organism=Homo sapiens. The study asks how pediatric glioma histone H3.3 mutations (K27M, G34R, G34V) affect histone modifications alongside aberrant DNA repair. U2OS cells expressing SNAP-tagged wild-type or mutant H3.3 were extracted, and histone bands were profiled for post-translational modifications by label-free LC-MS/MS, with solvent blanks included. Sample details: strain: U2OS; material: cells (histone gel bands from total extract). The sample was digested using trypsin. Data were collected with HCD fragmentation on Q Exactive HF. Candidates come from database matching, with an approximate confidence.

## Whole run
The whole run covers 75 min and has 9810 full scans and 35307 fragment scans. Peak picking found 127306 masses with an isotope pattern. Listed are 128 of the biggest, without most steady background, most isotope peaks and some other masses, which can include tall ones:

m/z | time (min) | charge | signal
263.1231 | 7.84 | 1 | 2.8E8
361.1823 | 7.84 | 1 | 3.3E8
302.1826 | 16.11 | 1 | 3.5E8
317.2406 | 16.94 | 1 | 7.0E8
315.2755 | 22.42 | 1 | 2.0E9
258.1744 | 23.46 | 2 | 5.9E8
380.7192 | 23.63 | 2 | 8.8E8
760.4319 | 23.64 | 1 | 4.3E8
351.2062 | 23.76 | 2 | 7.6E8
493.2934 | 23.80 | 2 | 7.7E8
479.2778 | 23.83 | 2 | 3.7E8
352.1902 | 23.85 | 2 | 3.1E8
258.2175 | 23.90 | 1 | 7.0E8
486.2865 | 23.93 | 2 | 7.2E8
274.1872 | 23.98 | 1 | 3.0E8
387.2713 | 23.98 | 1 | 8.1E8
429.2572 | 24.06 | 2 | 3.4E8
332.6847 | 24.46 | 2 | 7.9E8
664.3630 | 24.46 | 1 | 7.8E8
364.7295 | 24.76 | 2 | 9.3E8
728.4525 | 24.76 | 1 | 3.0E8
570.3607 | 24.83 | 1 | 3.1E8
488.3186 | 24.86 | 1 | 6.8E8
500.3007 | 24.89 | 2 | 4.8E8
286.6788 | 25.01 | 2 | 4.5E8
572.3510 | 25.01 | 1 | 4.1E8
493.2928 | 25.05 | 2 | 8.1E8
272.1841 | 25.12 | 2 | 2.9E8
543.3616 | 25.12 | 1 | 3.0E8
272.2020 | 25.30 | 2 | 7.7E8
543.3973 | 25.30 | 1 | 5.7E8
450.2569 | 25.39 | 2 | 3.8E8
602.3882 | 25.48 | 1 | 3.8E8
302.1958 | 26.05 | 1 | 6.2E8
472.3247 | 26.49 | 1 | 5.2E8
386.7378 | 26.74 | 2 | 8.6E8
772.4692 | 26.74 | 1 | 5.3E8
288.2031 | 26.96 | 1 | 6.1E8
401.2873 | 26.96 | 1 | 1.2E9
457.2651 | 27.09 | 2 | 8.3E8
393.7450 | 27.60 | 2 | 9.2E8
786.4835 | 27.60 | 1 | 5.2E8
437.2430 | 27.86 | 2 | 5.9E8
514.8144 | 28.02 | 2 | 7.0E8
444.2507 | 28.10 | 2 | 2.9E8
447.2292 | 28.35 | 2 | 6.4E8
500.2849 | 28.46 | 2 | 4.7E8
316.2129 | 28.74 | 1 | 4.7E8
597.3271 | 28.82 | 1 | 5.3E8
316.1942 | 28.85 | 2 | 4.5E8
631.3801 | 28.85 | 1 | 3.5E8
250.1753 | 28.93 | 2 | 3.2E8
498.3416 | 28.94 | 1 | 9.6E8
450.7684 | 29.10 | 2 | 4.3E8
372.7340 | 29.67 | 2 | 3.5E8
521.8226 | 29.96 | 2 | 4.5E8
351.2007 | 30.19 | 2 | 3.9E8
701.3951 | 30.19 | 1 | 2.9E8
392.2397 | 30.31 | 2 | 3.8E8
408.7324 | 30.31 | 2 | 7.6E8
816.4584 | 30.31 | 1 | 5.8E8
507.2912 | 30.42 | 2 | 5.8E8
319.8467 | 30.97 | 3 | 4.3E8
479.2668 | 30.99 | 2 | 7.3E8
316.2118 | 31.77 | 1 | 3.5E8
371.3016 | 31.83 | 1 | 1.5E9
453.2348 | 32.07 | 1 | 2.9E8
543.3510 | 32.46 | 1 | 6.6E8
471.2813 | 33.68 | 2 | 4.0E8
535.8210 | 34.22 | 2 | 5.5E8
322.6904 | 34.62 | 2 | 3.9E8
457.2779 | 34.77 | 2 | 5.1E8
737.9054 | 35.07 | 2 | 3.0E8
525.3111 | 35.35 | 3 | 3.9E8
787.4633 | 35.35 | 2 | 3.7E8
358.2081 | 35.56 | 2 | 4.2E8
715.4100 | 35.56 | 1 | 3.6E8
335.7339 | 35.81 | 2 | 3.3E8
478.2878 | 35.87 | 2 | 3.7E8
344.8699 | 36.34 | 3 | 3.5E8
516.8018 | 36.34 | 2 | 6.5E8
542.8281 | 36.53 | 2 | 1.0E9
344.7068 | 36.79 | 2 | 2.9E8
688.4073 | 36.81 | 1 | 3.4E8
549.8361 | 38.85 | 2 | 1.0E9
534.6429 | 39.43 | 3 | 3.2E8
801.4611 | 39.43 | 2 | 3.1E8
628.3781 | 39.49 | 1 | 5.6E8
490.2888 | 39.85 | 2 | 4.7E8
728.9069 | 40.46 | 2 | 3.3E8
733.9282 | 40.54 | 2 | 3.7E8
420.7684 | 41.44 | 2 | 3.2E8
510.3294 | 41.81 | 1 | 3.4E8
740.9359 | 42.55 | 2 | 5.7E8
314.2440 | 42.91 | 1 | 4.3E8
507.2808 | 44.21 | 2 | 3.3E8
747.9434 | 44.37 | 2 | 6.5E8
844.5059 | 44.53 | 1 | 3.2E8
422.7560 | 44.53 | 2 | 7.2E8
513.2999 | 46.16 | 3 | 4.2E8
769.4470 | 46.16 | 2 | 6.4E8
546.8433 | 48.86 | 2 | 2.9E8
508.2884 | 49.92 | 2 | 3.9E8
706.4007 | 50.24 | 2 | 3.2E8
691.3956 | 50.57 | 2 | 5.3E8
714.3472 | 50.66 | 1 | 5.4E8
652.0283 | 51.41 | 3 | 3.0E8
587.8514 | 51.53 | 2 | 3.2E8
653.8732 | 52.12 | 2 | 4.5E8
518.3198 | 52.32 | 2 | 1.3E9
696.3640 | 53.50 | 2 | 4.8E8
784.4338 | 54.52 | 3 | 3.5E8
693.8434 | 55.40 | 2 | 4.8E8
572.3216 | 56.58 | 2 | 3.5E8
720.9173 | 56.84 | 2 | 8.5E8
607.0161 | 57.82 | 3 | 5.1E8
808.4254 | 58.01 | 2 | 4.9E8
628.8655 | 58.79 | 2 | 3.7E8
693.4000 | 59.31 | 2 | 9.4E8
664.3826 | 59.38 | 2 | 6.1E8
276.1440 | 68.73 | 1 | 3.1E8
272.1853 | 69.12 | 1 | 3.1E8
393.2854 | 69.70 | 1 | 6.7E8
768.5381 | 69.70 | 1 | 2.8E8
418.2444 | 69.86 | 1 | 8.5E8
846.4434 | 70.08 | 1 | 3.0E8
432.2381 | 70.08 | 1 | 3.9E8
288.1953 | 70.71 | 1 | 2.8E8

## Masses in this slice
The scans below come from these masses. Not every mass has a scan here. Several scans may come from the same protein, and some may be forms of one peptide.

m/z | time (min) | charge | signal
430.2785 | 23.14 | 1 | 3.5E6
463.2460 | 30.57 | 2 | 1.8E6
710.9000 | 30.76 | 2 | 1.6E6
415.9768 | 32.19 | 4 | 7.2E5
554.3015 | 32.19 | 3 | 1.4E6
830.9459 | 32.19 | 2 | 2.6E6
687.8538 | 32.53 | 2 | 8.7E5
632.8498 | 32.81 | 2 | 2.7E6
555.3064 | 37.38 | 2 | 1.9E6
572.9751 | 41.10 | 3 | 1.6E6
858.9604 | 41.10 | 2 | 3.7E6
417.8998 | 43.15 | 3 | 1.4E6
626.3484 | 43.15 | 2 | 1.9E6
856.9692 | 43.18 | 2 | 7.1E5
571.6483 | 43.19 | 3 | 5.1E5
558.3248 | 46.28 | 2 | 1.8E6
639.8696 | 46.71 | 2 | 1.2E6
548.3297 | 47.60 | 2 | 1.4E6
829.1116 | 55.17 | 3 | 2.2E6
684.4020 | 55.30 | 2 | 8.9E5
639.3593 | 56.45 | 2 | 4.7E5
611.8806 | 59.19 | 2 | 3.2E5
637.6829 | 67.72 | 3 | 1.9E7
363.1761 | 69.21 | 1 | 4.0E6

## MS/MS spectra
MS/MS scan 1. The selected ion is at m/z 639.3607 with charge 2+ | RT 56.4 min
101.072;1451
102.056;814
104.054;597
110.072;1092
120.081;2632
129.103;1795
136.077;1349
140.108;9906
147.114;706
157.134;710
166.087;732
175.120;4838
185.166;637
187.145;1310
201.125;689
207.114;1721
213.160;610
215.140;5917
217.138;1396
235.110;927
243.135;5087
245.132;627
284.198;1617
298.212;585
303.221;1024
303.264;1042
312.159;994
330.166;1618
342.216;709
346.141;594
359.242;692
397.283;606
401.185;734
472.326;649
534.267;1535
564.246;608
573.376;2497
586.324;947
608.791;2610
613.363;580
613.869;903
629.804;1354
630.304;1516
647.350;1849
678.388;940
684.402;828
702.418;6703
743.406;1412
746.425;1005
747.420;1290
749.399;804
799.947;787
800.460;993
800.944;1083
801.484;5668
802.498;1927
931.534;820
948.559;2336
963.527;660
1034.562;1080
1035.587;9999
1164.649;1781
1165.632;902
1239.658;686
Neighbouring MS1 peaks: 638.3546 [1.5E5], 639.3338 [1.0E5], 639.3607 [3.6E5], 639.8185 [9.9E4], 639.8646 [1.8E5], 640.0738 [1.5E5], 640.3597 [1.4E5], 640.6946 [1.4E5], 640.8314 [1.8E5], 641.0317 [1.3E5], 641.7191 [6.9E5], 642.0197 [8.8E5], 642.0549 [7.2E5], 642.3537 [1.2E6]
Leading candidate: IESFVETLK[Propionyl]R
Assignment confidence: 90%
Labelled peaks: 102.056: imm(E); 120.081: imm(F); 175.120: y1+; 207.114: SF-CO internal; 215.140: a2+; 235.110: SF internal; 243.135: b2+; 298.212: LK[Propionyl] internal; 312.159: b3-H2O+; 330.166: b3+; 342.216: y2-NH3+; 359.242: y2+; 472.326: y3+; 573.376: y4+; 684.402: y5-H2O+; 702.418: y5+; 801.484: y6+; 931.534: y7-NH3+; 948.559: y7+; 1035.587: y8+

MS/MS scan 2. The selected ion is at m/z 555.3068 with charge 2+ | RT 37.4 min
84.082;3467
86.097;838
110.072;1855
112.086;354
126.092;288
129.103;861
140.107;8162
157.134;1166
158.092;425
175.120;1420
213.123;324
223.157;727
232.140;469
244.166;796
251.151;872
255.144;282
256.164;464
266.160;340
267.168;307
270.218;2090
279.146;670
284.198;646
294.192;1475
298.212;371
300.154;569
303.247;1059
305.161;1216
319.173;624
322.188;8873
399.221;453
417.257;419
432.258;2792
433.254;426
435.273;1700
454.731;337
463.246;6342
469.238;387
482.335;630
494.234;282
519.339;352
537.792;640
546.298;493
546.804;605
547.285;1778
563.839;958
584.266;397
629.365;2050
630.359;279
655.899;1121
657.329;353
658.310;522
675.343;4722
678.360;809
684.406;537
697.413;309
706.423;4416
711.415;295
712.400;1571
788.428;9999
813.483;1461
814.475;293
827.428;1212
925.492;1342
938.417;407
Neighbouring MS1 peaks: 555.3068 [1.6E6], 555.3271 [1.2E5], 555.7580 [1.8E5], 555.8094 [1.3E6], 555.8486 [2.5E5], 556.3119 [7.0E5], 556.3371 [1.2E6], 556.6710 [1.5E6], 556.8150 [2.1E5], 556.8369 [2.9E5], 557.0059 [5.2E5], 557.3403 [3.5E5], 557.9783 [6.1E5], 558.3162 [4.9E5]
Leading candidate: K[Propionyl]HLQDLSGR
Assignment confidence: 85%
Also possible: [Propionyl]-KHLQDLSGR (prob. 5%)
The peaks do not settle the modification site.
Labelled peaks (top candidate): 86.097: imm(L/I); 110.072: imm(H); 112.086: imm(R-NH3); 157.134: a1+; 158.092: y1-NH3+; 175.120: y1+; 223.157: HL-CO internal; 232.140: y2+; 251.151: HL internal; 294.192: a2+; 305.161: b2-NH3+; 319.173: y3+; 322.188: b2+; 432.258: y4+; 435.273: b3+; 454.731: y8-NH3++; 463.246: y8++; 494.234: HLQD internal; 546.298: p-H2O++; 546.804: p-H2O++ 13C; 547.285: y5+; 657.329: y6-H2O+; 658.310: y6-NH3+; 675.343: y6+; 678.360: b5+; 788.428: y7+; 925.492: y8+

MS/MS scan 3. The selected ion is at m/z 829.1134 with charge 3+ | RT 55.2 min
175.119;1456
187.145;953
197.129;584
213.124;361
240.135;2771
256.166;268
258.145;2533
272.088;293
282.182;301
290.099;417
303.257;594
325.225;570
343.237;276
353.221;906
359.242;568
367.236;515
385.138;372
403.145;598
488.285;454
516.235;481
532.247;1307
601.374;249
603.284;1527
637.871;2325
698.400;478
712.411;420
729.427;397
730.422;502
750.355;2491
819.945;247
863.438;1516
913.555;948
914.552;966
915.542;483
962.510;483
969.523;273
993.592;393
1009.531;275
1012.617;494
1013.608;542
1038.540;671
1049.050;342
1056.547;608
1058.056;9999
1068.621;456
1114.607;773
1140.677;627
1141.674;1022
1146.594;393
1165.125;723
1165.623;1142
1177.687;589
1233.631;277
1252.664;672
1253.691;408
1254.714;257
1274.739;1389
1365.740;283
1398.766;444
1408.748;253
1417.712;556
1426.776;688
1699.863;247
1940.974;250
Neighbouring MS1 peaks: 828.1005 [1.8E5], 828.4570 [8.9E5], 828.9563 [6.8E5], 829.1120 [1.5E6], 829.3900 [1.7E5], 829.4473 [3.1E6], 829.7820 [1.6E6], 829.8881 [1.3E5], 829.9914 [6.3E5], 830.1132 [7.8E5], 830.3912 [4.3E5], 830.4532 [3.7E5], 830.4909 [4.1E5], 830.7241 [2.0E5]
Leading candidate: GVTIPYRPK[Propionyl]PSSSPVIFAGGQDR
Assignment confidence: 85%
Labelled peaks: 175.119: y1+; 197.129: PV internal; 240.135: b3-H2O+; 258.145: b3+; 282.182: PK[Propionyl] internal; 353.221: b4-H2O+; 532.247: y5+; 603.284: y6+; 698.400: PYRPK[Propionyl] internal; 750.355: y7+; 863.438: y8+; 962.510: y9+; 1009.531: y18++; 1049.050: y19-H2O++; 1058.056: y19++; 1068.621: b9+; 1114.607: y20++; 1146.594: y11+; 1165.125: y21++; 1165.623: y21++ 13C; 1233.631: y12+; 1408.748: b13-H2O+; 1417.712: y14+; 1426.776: b13+

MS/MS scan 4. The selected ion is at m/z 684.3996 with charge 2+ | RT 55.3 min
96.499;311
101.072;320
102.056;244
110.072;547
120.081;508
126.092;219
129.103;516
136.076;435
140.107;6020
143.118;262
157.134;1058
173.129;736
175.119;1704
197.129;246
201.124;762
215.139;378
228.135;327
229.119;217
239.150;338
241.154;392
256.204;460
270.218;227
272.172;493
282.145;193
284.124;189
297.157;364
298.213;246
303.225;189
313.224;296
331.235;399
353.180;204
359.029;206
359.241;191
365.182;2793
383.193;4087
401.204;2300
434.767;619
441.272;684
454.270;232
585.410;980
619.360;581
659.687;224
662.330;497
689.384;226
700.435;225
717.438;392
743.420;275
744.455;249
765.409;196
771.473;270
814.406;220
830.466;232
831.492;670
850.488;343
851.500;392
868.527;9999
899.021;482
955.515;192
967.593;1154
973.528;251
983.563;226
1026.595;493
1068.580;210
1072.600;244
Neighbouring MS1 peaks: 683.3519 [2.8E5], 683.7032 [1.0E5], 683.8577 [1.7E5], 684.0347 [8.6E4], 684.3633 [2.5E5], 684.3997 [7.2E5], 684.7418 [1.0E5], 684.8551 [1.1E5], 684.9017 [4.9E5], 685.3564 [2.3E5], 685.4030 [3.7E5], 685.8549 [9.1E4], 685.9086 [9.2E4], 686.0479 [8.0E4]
Leading candidate: ESK[Propionyl]VPADLLK[Propionyl]R
Assignment confidence: 90%
Labelled peaks: 102.056: a1+; 175.119: y1+; 197.129: VP internal; 201.124: DL-CO internal; 229.119: DL internal; 270.218: LK[Propionyl]-CO internal; 284.124: PAD internal; 298.213: LK[Propionyl] internal; 359.241: y2+; 383.193: b3-H2O+; 401.204: b3+; 434.767: y7++; 585.410: y4+; 700.435: y5+; 771.473: y6+; 851.500: y7-NH3+; 868.527: y7+; 967.593: y8+

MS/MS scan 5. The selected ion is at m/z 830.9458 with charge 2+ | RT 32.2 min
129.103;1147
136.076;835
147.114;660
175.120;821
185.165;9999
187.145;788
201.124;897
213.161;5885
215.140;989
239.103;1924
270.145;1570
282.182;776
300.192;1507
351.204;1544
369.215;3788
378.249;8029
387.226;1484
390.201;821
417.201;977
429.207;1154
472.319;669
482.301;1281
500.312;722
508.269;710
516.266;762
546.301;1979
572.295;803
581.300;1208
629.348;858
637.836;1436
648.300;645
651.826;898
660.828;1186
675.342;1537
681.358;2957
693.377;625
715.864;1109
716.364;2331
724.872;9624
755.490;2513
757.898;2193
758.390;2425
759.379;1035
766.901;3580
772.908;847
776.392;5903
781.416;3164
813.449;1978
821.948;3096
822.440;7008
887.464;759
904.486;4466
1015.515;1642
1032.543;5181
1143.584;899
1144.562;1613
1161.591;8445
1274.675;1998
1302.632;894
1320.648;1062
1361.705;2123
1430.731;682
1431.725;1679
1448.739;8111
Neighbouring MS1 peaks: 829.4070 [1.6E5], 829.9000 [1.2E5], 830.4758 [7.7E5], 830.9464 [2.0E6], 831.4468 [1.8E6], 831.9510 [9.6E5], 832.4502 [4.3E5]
Leading candidate: VISSIEQKTERNEK
Assignment confidence: 99%
Labelled peaks: 129.103: y1-H2O+; 147.114: y1+; 185.165: a2+; 201.124: IS internal; 213.161: b2+; 282.182: b3-H2O+; 300.192: b3+; 369.215: b4-H2O+; 387.226: b4+; 390.201: y3+; 417.201: SSIE internal; 482.301: b5-H2O+; 500.312: b5+; 508.269: y8-NH3++; 546.301: y4+; 572.295: y9-H2O++; 581.300: y9++; 629.348: b6+; 637.836: y10++; 675.342: y5+; 681.358: y11++; 693.377: b12++; 715.864: y12-H2O++; 716.364: y12-NH3++; 724.872: y12++; 757.898: b13++; 772.908: y13-NH3++; 776.392: y6+; 781.416: y13++; 821.948: p-H2O++; 822.440: p-NH3++; 887.464: y7-NH3+; 904.486: y7+; 1015.515: y8-NH3+; 1032.543: y8+; 1143.584: y9-H2O+; 1144.562: y9-NH3+; 1161.591: y9+; 1274.675: y10+; 1361.705: y11+; 1430.731: y12-H2O+; 1431.725: y12-NH3+; 1448.739: y12+

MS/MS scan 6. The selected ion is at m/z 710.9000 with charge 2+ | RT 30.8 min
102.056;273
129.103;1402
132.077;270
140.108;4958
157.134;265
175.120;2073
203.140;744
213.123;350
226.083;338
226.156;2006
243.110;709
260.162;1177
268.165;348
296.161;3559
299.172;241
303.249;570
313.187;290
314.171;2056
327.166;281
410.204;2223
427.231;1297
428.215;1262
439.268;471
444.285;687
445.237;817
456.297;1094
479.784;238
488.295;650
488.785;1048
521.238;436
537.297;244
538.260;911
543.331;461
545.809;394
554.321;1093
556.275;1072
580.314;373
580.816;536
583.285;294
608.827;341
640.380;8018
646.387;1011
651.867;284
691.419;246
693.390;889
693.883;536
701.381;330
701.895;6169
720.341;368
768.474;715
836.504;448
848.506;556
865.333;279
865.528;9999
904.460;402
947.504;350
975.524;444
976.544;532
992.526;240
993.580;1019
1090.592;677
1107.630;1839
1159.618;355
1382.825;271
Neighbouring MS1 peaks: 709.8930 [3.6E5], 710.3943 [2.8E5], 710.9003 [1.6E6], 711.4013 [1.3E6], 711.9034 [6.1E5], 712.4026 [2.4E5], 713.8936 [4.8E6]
Leading candidate: EK[Propionyl]NQPKPSPK[Propionyl]R
Assignment confidence: 90%
Labelled peaks: 102.056: a1+; 175.120: y1+; 226.156: PK internal; 243.110: NQ internal; 296.161: b2-H2O+; 299.172: K[Propionyl]N internal; 313.187: KPS internal; 314.171: b2+; 327.166: b5++; 410.204: b3-H2O+; 427.231: K[Propionyl]NQ internal; 428.215: b3+; 439.268: y3-NH3+; 456.297: y3+; 488.295: y8-H2O++; 488.785: y8-NH3++; 538.260: b4-H2O+; 543.331: y4+; 545.809: y9-NH3++; 554.321: y9++; 556.275: b4+; 640.380: y5+; 646.387: y10++; 691.419: PKPSPK[Propionyl] internal; 701.895: p-H2O++; 768.474: y6+; 848.506: y7-NH3+; 865.528: y7+; 947.504: b8-H2O+; 993.580: y8+; 1090.592: y9-NH3+; 1107.630: y9+

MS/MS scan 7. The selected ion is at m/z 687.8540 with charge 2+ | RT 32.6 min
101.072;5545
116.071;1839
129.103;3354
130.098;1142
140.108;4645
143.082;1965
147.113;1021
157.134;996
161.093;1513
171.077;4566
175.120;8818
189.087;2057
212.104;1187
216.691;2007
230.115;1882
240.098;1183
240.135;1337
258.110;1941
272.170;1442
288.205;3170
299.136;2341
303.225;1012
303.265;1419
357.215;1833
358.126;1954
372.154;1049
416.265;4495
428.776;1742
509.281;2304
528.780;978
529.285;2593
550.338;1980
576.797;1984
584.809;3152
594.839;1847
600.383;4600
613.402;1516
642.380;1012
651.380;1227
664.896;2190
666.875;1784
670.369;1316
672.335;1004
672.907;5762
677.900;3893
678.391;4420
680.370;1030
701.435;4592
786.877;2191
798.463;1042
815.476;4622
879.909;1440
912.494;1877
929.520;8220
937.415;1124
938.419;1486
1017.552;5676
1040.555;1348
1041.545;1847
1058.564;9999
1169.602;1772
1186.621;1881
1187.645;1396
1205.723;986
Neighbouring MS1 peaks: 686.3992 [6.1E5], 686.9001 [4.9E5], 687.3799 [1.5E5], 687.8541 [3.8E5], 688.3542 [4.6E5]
Leading candidate: STQENNTK[Propionyl]QLR
Assignment confidence: 90%
Labelled peaks: 101.072: imm(Q); 161.093: a2+; 171.077: b2-H2O+; 175.120: y1+; 189.087: b2+; 212.104: TQ-H2O internal; 230.115: TQ internal; 240.098: QE-H2O internal; 258.110: QE internal; 288.205: y2+; 299.136: b3-H2O+; 372.154: QEN internal; 416.265: y3+; 584.809: y9-H2O++; 600.383: y4+; 701.435: y5+; 815.476: y6+; 912.494: y7-NH3+; 929.520: y7+; 1040.555: y8-H2O+; 1041.545: y8-NH3+; 1058.564: y8+; 1169.602: y9-NH3+; 1186.621: y9+

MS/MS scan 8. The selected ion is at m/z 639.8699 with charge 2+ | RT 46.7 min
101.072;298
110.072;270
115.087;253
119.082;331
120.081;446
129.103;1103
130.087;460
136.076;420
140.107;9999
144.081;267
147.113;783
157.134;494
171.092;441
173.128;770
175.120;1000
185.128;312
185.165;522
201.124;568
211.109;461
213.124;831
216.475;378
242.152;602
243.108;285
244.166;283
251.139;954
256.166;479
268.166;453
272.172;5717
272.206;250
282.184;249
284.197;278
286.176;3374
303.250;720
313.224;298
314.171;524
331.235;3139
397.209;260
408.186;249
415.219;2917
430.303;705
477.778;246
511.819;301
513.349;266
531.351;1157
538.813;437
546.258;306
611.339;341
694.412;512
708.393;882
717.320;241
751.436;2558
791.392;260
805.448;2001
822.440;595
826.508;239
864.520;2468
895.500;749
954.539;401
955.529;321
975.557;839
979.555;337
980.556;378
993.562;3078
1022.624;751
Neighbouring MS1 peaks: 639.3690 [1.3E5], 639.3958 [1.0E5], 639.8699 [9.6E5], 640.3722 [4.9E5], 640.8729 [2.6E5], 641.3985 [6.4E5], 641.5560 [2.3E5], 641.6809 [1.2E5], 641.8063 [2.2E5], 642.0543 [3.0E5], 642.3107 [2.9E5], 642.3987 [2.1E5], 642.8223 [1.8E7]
Leading candidate: TK[Propionyl]ELGYTVK[Propionyl]K
Assignment confidence: 90%
Labelled peaks: 129.103: y1-H2O+; 130.087: y1-NH3+; 136.076: imm(Y); 147.113: y1+; 268.166: b2-H2O+; 286.176: b2+; 313.224: y2-H2O+; 331.235: y2+; 397.209: b3-H2O+; 415.219: b3+; 430.303: y3+; 531.351: y4+; 694.412: y5+; 751.436: y6+; 864.520: y7+; 975.557: y8-H2O+; 993.562: y8+

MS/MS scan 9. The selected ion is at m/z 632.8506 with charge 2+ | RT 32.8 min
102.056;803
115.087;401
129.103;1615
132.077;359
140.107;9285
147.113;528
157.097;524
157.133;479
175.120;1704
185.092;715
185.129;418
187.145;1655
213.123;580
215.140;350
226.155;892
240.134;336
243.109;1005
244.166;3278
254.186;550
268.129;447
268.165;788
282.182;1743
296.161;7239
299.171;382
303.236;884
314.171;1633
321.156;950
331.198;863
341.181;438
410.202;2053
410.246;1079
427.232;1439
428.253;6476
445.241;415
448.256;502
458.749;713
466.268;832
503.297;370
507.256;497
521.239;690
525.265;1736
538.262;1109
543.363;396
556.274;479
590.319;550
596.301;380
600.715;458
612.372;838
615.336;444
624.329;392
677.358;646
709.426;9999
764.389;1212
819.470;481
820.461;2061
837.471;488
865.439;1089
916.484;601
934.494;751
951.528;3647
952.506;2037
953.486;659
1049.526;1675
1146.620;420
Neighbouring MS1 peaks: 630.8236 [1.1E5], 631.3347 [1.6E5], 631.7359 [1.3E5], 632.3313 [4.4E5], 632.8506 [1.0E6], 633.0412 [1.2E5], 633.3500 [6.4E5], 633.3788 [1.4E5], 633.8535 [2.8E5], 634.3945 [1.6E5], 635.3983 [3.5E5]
Compared with scan 6, this peptide measures about 156.10 Da lighter. Shared peaks include that scan's b2+ and b4+. Moved by the same mass: that scan's y6+ to 612.372 (y5+ here), y7+ to 709.426 (y6+ here), y9+ to 951.528 (y8+ here).
Leading candidate: EK[Propionyl]NQPK[Propionyl]PSPK
Assignment confidence: 90%
Labelled peaks: 102.056: a1+; 129.103: y1-H2O+; 147.113: y1+; 157.097: PS-CO internal; 185.092: PS internal; 226.155: y2-H2O+; 243.109: NQ internal; 244.166: y2+; 254.186: PK[Propionyl]-CO internal; 282.182: PK[Propionyl] internal; 296.161: b2-H2O+; 299.171: K[Propionyl]N internal; 314.171: b2+; 331.198: y3+; 410.202: b3-H2O+; 427.232: K[Propionyl]NQ internal; 428.253: y4+; 458.749: b7-H2O++; 466.268: PK[Propionyl]PS internal; 538.262: b4-H2O+; 556.274: b4+; 612.372: y5+; 709.426: y6+; 819.470: y7-H2O+; 820.461: y7-NH3+; 916.484: b7-H2O+; 934.494: b7+; 951.528: y8+

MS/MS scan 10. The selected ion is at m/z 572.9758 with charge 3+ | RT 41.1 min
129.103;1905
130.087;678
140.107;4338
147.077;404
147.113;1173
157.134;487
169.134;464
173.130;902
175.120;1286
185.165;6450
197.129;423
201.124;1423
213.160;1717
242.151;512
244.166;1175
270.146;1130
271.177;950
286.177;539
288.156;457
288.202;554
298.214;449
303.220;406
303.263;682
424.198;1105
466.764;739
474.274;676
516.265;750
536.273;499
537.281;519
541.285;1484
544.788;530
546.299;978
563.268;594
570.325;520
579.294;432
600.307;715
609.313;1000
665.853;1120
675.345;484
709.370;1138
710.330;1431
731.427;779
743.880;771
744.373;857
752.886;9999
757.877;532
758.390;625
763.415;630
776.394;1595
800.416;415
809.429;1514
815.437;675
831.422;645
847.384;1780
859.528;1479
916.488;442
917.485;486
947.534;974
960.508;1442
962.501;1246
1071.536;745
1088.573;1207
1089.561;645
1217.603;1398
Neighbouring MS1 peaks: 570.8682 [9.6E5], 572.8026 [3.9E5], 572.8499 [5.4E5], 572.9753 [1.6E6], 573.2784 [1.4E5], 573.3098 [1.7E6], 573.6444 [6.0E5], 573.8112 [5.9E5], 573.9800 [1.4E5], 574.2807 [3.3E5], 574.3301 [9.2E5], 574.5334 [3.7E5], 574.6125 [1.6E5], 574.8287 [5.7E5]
Compared with scan 5, this peptide measures about 56.03 Da heavier. Recurring here: that scan's b2+, y1+, y4+, y5+ and y6+. Moved by the same mass, divided by the ion's charge: scan 5's y7+ to 960.508, y8+ to 1088.573, y9+ to 1217.603, y9++ to 609.313, y10++ to 665.853.
Leading candidate: VISSIEQK[Propionyl]TERNEK
Assignment confidence: 90%
Labelled peaks: 129.103: y1-H2O+; 130.087: y1-NH3+; 147.113: y1+; 173.130: IS-CO internal; 185.165: a2+; 201.124: IS internal; 213.160: b2+; 270.146: ISS-H2O internal; 286.177: K[Propionyl]T internal; 288.156: ISS internal; 536.273: y8-NH3++; 544.788: y8++; 546.299: y4+; 600.307: y9-H2O++; 609.313: y9++; 665.853: y10++; 675.345: y5+; 709.370: y11++; 743.880: y12-H2O++; 744.373: y12-NH3++; 752.886: y12++; 758.390: y6-H2O+; 776.394: y6+; 800.416: y13-H2O++; 809.429: y13++; 960.508: y7+; 1071.536: y8-NH3+; 1088.573: y8+; 1217.603: y9+

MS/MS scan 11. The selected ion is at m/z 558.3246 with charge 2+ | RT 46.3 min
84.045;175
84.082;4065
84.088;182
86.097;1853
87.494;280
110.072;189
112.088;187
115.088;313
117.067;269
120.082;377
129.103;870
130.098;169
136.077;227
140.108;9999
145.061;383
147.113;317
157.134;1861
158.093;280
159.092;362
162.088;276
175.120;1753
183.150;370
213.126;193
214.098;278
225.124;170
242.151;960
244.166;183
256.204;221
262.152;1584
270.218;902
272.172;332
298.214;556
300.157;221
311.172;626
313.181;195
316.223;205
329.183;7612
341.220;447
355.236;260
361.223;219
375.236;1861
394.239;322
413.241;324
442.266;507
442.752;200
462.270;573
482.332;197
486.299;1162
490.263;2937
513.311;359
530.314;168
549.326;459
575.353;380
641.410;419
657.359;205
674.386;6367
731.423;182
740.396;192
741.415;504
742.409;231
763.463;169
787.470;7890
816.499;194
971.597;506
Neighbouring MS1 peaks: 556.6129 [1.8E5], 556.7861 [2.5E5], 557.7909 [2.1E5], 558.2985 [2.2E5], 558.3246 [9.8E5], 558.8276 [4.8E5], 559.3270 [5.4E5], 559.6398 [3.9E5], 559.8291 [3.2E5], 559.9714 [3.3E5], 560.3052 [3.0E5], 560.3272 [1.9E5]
Leading candidate: SGK[Propionyl]LK[Propionyl]DLSR
Assignment confidence: 90%
Labelled peaks: 86.097: imm(L/I); 112.088: imm(R-NH3); 117.067: a2+; 145.061: b2+; 158.093: y1-NH3+; 175.120: y1+; 213.126: b4-NH3++; 242.151: GK[Propionyl] internal; 262.152: y2+; 270.218: K[Propionyl]L-CO internal; 298.214: K[Propionyl]L internal; 300.157: K[Propionyl]D internal; 311.172: b3-H2O+; 329.183: b3+; 355.236: GK[Propionyl]L internal; 375.236: y3+; 394.239: y6++; 413.241: LK[Propionyl]D internal; 442.266: b4+; 462.270: b8-H2O++; 482.332: K[Propionyl]LK[Propionyl] internal; 486.299: y7++; 490.263: y4+; 549.326: p-H2O++; 657.359: y5-NH3+; 674.386: y5+; 741.415: b6+; 787.470: y6+; 971.597: y7+

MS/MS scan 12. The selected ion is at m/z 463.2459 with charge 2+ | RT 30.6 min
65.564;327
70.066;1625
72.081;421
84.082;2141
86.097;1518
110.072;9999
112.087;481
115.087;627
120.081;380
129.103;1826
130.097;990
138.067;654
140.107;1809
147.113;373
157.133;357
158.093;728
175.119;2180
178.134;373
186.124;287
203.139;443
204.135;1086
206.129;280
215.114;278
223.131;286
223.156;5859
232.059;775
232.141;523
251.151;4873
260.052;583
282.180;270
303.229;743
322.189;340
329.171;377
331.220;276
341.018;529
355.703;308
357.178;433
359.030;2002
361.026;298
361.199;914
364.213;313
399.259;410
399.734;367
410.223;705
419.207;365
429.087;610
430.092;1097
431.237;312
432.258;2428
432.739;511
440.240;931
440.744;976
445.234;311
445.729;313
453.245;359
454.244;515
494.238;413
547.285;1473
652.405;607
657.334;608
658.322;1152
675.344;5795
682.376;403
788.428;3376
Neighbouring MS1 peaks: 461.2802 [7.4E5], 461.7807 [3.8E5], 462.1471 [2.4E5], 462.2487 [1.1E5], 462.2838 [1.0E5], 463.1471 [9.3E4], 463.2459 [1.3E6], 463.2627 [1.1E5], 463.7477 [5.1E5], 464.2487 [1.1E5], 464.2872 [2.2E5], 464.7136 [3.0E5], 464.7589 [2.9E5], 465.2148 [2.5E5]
Against scan 2, this peptide measures about 184.12 Da lighter. The peaks in common include that scan's y1+, y2+, y4+, y5+, y6+ and y7+. Moved by the same mass: that scan's b3+ to 251.151 (b2+ here), b5+ to 494.238 (b4+ here).
Leading candidate: HLQDLSGR
Assignment confidence: 99%
Labelled peaks: 86.097: imm(L/I); 110.072: imm(H); 112.087: imm(R-NH3); 158.093: y1-NH3+; 175.119: y1+; 215.114: y2-NH3+; 223.156: a2+; 232.141: y2+; 251.151: b2+; 329.171: y6-H2O++; 357.178: LQD internal; 361.199: b3-H2O+; 432.258: y4+; 454.244: p-H2O++; 494.238: b4+; 547.285: y5+; 657.334: y6-H2O+; 658.322: y6-NH3+; 675.344: y6+; 788.428: y7+

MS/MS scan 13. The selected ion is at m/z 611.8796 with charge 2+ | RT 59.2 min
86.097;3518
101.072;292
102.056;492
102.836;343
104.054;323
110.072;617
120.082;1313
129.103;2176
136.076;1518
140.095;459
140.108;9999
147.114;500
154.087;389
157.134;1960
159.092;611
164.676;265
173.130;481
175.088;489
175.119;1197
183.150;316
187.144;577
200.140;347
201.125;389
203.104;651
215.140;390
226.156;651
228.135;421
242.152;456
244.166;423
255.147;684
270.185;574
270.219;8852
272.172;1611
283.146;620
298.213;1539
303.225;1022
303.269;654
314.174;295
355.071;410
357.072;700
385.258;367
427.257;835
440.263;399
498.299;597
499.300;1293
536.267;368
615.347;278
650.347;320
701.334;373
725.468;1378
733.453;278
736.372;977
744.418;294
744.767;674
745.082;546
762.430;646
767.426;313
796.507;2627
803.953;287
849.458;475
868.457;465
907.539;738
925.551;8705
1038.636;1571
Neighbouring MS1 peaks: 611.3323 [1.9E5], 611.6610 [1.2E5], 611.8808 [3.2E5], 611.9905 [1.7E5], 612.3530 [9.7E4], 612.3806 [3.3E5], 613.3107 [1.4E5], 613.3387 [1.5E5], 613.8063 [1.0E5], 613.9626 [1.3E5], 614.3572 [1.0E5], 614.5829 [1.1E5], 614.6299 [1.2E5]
Leading candidate: K[Propionyl]IEALLNLPR
Assignment confidence: 90%
Labelled peaks: 86.097: imm(L/I); 102.056: imm(E); 157.134: a1+; 175.119: y1+; 200.140: LN-CO internal; 228.135: LN internal; 255.147: y2-NH3+; 270.219: a2+; 272.172: y2+; 298.213: b2+; 314.174: IEA internal; 385.258: y3+; 427.257: b3+; 498.299: b4+; 499.300: y4+; 725.468: y6+; 796.507: y7+; 907.539: y8-H2O+; 925.551: y8+; 1038.636: y9+

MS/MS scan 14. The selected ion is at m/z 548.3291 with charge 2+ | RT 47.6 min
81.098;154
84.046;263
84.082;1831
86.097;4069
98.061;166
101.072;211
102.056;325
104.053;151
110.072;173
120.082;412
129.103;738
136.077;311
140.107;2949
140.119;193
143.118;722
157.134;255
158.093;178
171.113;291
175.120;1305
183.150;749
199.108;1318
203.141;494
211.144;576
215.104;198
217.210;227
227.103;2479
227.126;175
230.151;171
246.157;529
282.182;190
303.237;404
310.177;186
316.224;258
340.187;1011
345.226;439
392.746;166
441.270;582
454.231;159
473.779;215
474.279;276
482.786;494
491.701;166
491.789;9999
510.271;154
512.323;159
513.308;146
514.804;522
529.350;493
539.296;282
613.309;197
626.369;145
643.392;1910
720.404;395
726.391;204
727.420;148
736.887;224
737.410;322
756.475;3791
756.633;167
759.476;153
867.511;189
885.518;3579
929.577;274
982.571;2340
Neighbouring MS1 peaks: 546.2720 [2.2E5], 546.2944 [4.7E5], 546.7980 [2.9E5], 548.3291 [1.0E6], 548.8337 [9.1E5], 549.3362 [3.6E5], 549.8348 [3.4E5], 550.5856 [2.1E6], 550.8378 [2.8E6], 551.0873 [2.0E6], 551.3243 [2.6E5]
Leading candidate: IPELNK[Propionyl]VAR
Assignment confidence: 90%
Labelled peaks: 84.046: imm(E-H2O); 86.097: imm(L/I); 102.056: imm(E); 143.118: VA-CO internal; 158.093: y1-NH3+; 171.113: VA internal; 175.120: y1+; 183.150: a2+; 199.108: PE-CO internal; 211.144: b2+; 227.103: PE internal; 246.157: y2+; 340.187: b3+; 345.226: y3+; 454.231: PELN internal; 482.786: y8-H2O++; 491.789: y8++; 512.323: y4-NH3+; 529.350: y4+; 626.369: y5-NH3+; 643.392: y5+; 756.475: y6+; 867.511: y7-H2O+; 885.518: y7+; 982.571: y8+

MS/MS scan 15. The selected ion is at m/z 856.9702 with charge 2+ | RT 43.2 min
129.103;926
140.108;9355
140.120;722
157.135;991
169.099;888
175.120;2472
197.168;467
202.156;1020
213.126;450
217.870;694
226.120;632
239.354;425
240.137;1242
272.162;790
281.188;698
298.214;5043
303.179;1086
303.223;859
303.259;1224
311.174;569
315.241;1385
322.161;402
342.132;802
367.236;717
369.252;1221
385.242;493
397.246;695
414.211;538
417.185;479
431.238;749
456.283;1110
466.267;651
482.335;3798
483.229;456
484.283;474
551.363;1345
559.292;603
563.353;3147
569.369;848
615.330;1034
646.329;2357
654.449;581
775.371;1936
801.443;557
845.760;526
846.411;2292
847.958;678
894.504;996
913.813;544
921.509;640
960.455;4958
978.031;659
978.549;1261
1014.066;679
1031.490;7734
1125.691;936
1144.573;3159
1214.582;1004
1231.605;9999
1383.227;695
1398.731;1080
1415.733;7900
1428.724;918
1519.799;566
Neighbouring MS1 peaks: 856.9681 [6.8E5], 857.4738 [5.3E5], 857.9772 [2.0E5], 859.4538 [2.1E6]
Leading candidate: LK[Propionyl]K[Propionyl]SLANAESQQQR
Assignment confidence: 90%
Labelled peaks: 175.120: y1+; 272.162: K[Propionyl]S internal; 281.188: b2-NH3+; 298.214: b2+; 303.179: y2+; 369.252: K[Propionyl]K[Propionyl] internal; 414.211: y3-NH3+; 431.238: y3+; 456.283: K[Propionyl]K[Propionyl]S internal; 482.335: b3+; 551.363: b4-H2O+; 559.292: y4+; 569.369: b4+; 646.329: y5+; 775.371: y6+; 846.411: y7+; 847.958: p-H2O++; 960.455: y8+; 1031.490: y9+; 1144.573: y10+; 1214.582: y11-NH3+; 1231.605: y11+; 1415.733: y12+

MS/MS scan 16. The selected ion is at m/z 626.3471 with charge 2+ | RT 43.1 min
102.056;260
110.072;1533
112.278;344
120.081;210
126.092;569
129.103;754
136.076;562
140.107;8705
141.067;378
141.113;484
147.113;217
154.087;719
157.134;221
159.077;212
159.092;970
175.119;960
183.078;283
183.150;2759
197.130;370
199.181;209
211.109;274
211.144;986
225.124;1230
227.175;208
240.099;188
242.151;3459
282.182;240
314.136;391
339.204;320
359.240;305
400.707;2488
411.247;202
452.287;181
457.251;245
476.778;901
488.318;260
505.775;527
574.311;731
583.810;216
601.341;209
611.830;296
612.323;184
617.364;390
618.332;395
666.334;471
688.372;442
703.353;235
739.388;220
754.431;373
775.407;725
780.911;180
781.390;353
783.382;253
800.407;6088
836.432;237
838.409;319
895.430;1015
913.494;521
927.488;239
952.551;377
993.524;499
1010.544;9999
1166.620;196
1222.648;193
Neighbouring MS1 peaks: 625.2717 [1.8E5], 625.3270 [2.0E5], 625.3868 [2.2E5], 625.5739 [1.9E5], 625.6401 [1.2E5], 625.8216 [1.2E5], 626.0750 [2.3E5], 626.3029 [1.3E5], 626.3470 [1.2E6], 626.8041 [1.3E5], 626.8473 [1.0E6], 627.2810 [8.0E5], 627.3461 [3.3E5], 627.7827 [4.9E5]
Leading candidate: GK[Propionyl]PLPEYHVR
Assignment confidence: 85%
Labelled peaks: 102.056: imm(E); 110.072: imm(H); 136.076: imm(Y); 175.119: y1+; 183.150: PL-CO internal; 211.144: PL internal; 225.124: b2-NH3+; 242.151: b2+; 282.182: K[Propionyl]P internal; 339.204: b3+; 400.707: y6++; 411.247: y3+; 452.287: b4+; 457.251: y7++; 505.775: y8++; 574.311: y4+; 703.353: y5+; 783.382: y6-NH3+; 800.407: y6+; 913.494: y7+; 993.524: y8-NH3+; 1010.544: y8+

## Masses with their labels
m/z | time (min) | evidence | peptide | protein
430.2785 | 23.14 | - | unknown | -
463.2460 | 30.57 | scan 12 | HLQDLSGR | LRPAP1
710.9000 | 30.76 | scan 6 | EK[Propionyl]NQPKPSPK[Propionyl]R | LRPAP1
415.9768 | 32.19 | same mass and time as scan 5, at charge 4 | VISSIEQKTERNEK | YWHAB
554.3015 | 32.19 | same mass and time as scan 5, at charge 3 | VISSIEQKTERNEK | YWHAB
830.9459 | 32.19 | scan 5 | VISSIEQKTERNEK | YWHAB
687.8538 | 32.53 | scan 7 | STQENNTK[Propionyl]QLR | TIAL1
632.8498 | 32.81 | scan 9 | EK[Propionyl]NQPK[Propionyl]PSPK | LRPAP1
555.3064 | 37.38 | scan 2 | K[Propionyl]HLQDLSGR (site uncertain) | LRPAP1
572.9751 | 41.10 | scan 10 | VISSIEQK[Propionyl]TERNEK | YWHAB
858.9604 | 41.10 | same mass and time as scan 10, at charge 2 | VISSIEQK[Propionyl]TERNEK | YWHAB
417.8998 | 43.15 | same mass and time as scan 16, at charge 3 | GK[Propionyl]PLPEYHVR | PRKDC
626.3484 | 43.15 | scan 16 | GK[Propionyl]PLPEYHVR | PRKDC
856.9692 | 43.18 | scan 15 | LK[Propionyl]K[Propionyl]SLANAESQQQR | GPN1
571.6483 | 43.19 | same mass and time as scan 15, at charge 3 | LK[Propionyl]K[Propionyl]SLANAESQQQR | GPN1
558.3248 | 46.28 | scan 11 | SGK[Propionyl]LK[Propionyl]DLSR | FASN
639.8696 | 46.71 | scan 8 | TK[Propionyl]ELGYTVK[Propionyl]K | LRPAP1
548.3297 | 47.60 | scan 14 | IPELNK[Propionyl]VAR | TFRC
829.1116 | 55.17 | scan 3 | GVTIPYRPK[Propionyl]PSSSPVIFAGGQDR | PCBP2
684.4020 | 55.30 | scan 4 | ESK[Propionyl]VPADLLK[Propionyl]R | PRKDC
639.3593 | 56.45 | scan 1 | IESFVETLK[Propionyl]R | EIF2B2
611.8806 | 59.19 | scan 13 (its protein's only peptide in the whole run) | K[Propionyl]IEALLNLPR | TIMMDC1 (rests on one peptide)
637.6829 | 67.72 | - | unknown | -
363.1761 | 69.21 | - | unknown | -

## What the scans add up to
- Scans 2, 6, 8, 9 and 12: 5 peptides of Alpha-2-macroglobulin receptor-associated protein (LRPAP1, P30533). These scans cover residues 38-48 and 331-348 of its 357 residues.
- Scans 4 and 16: 2 peptides of DNA-dependent protein kinase catalytic subunit (PRKDC, P78527). These scans cover residues 3709-3718 and 3875-3885 of its 4128 residues.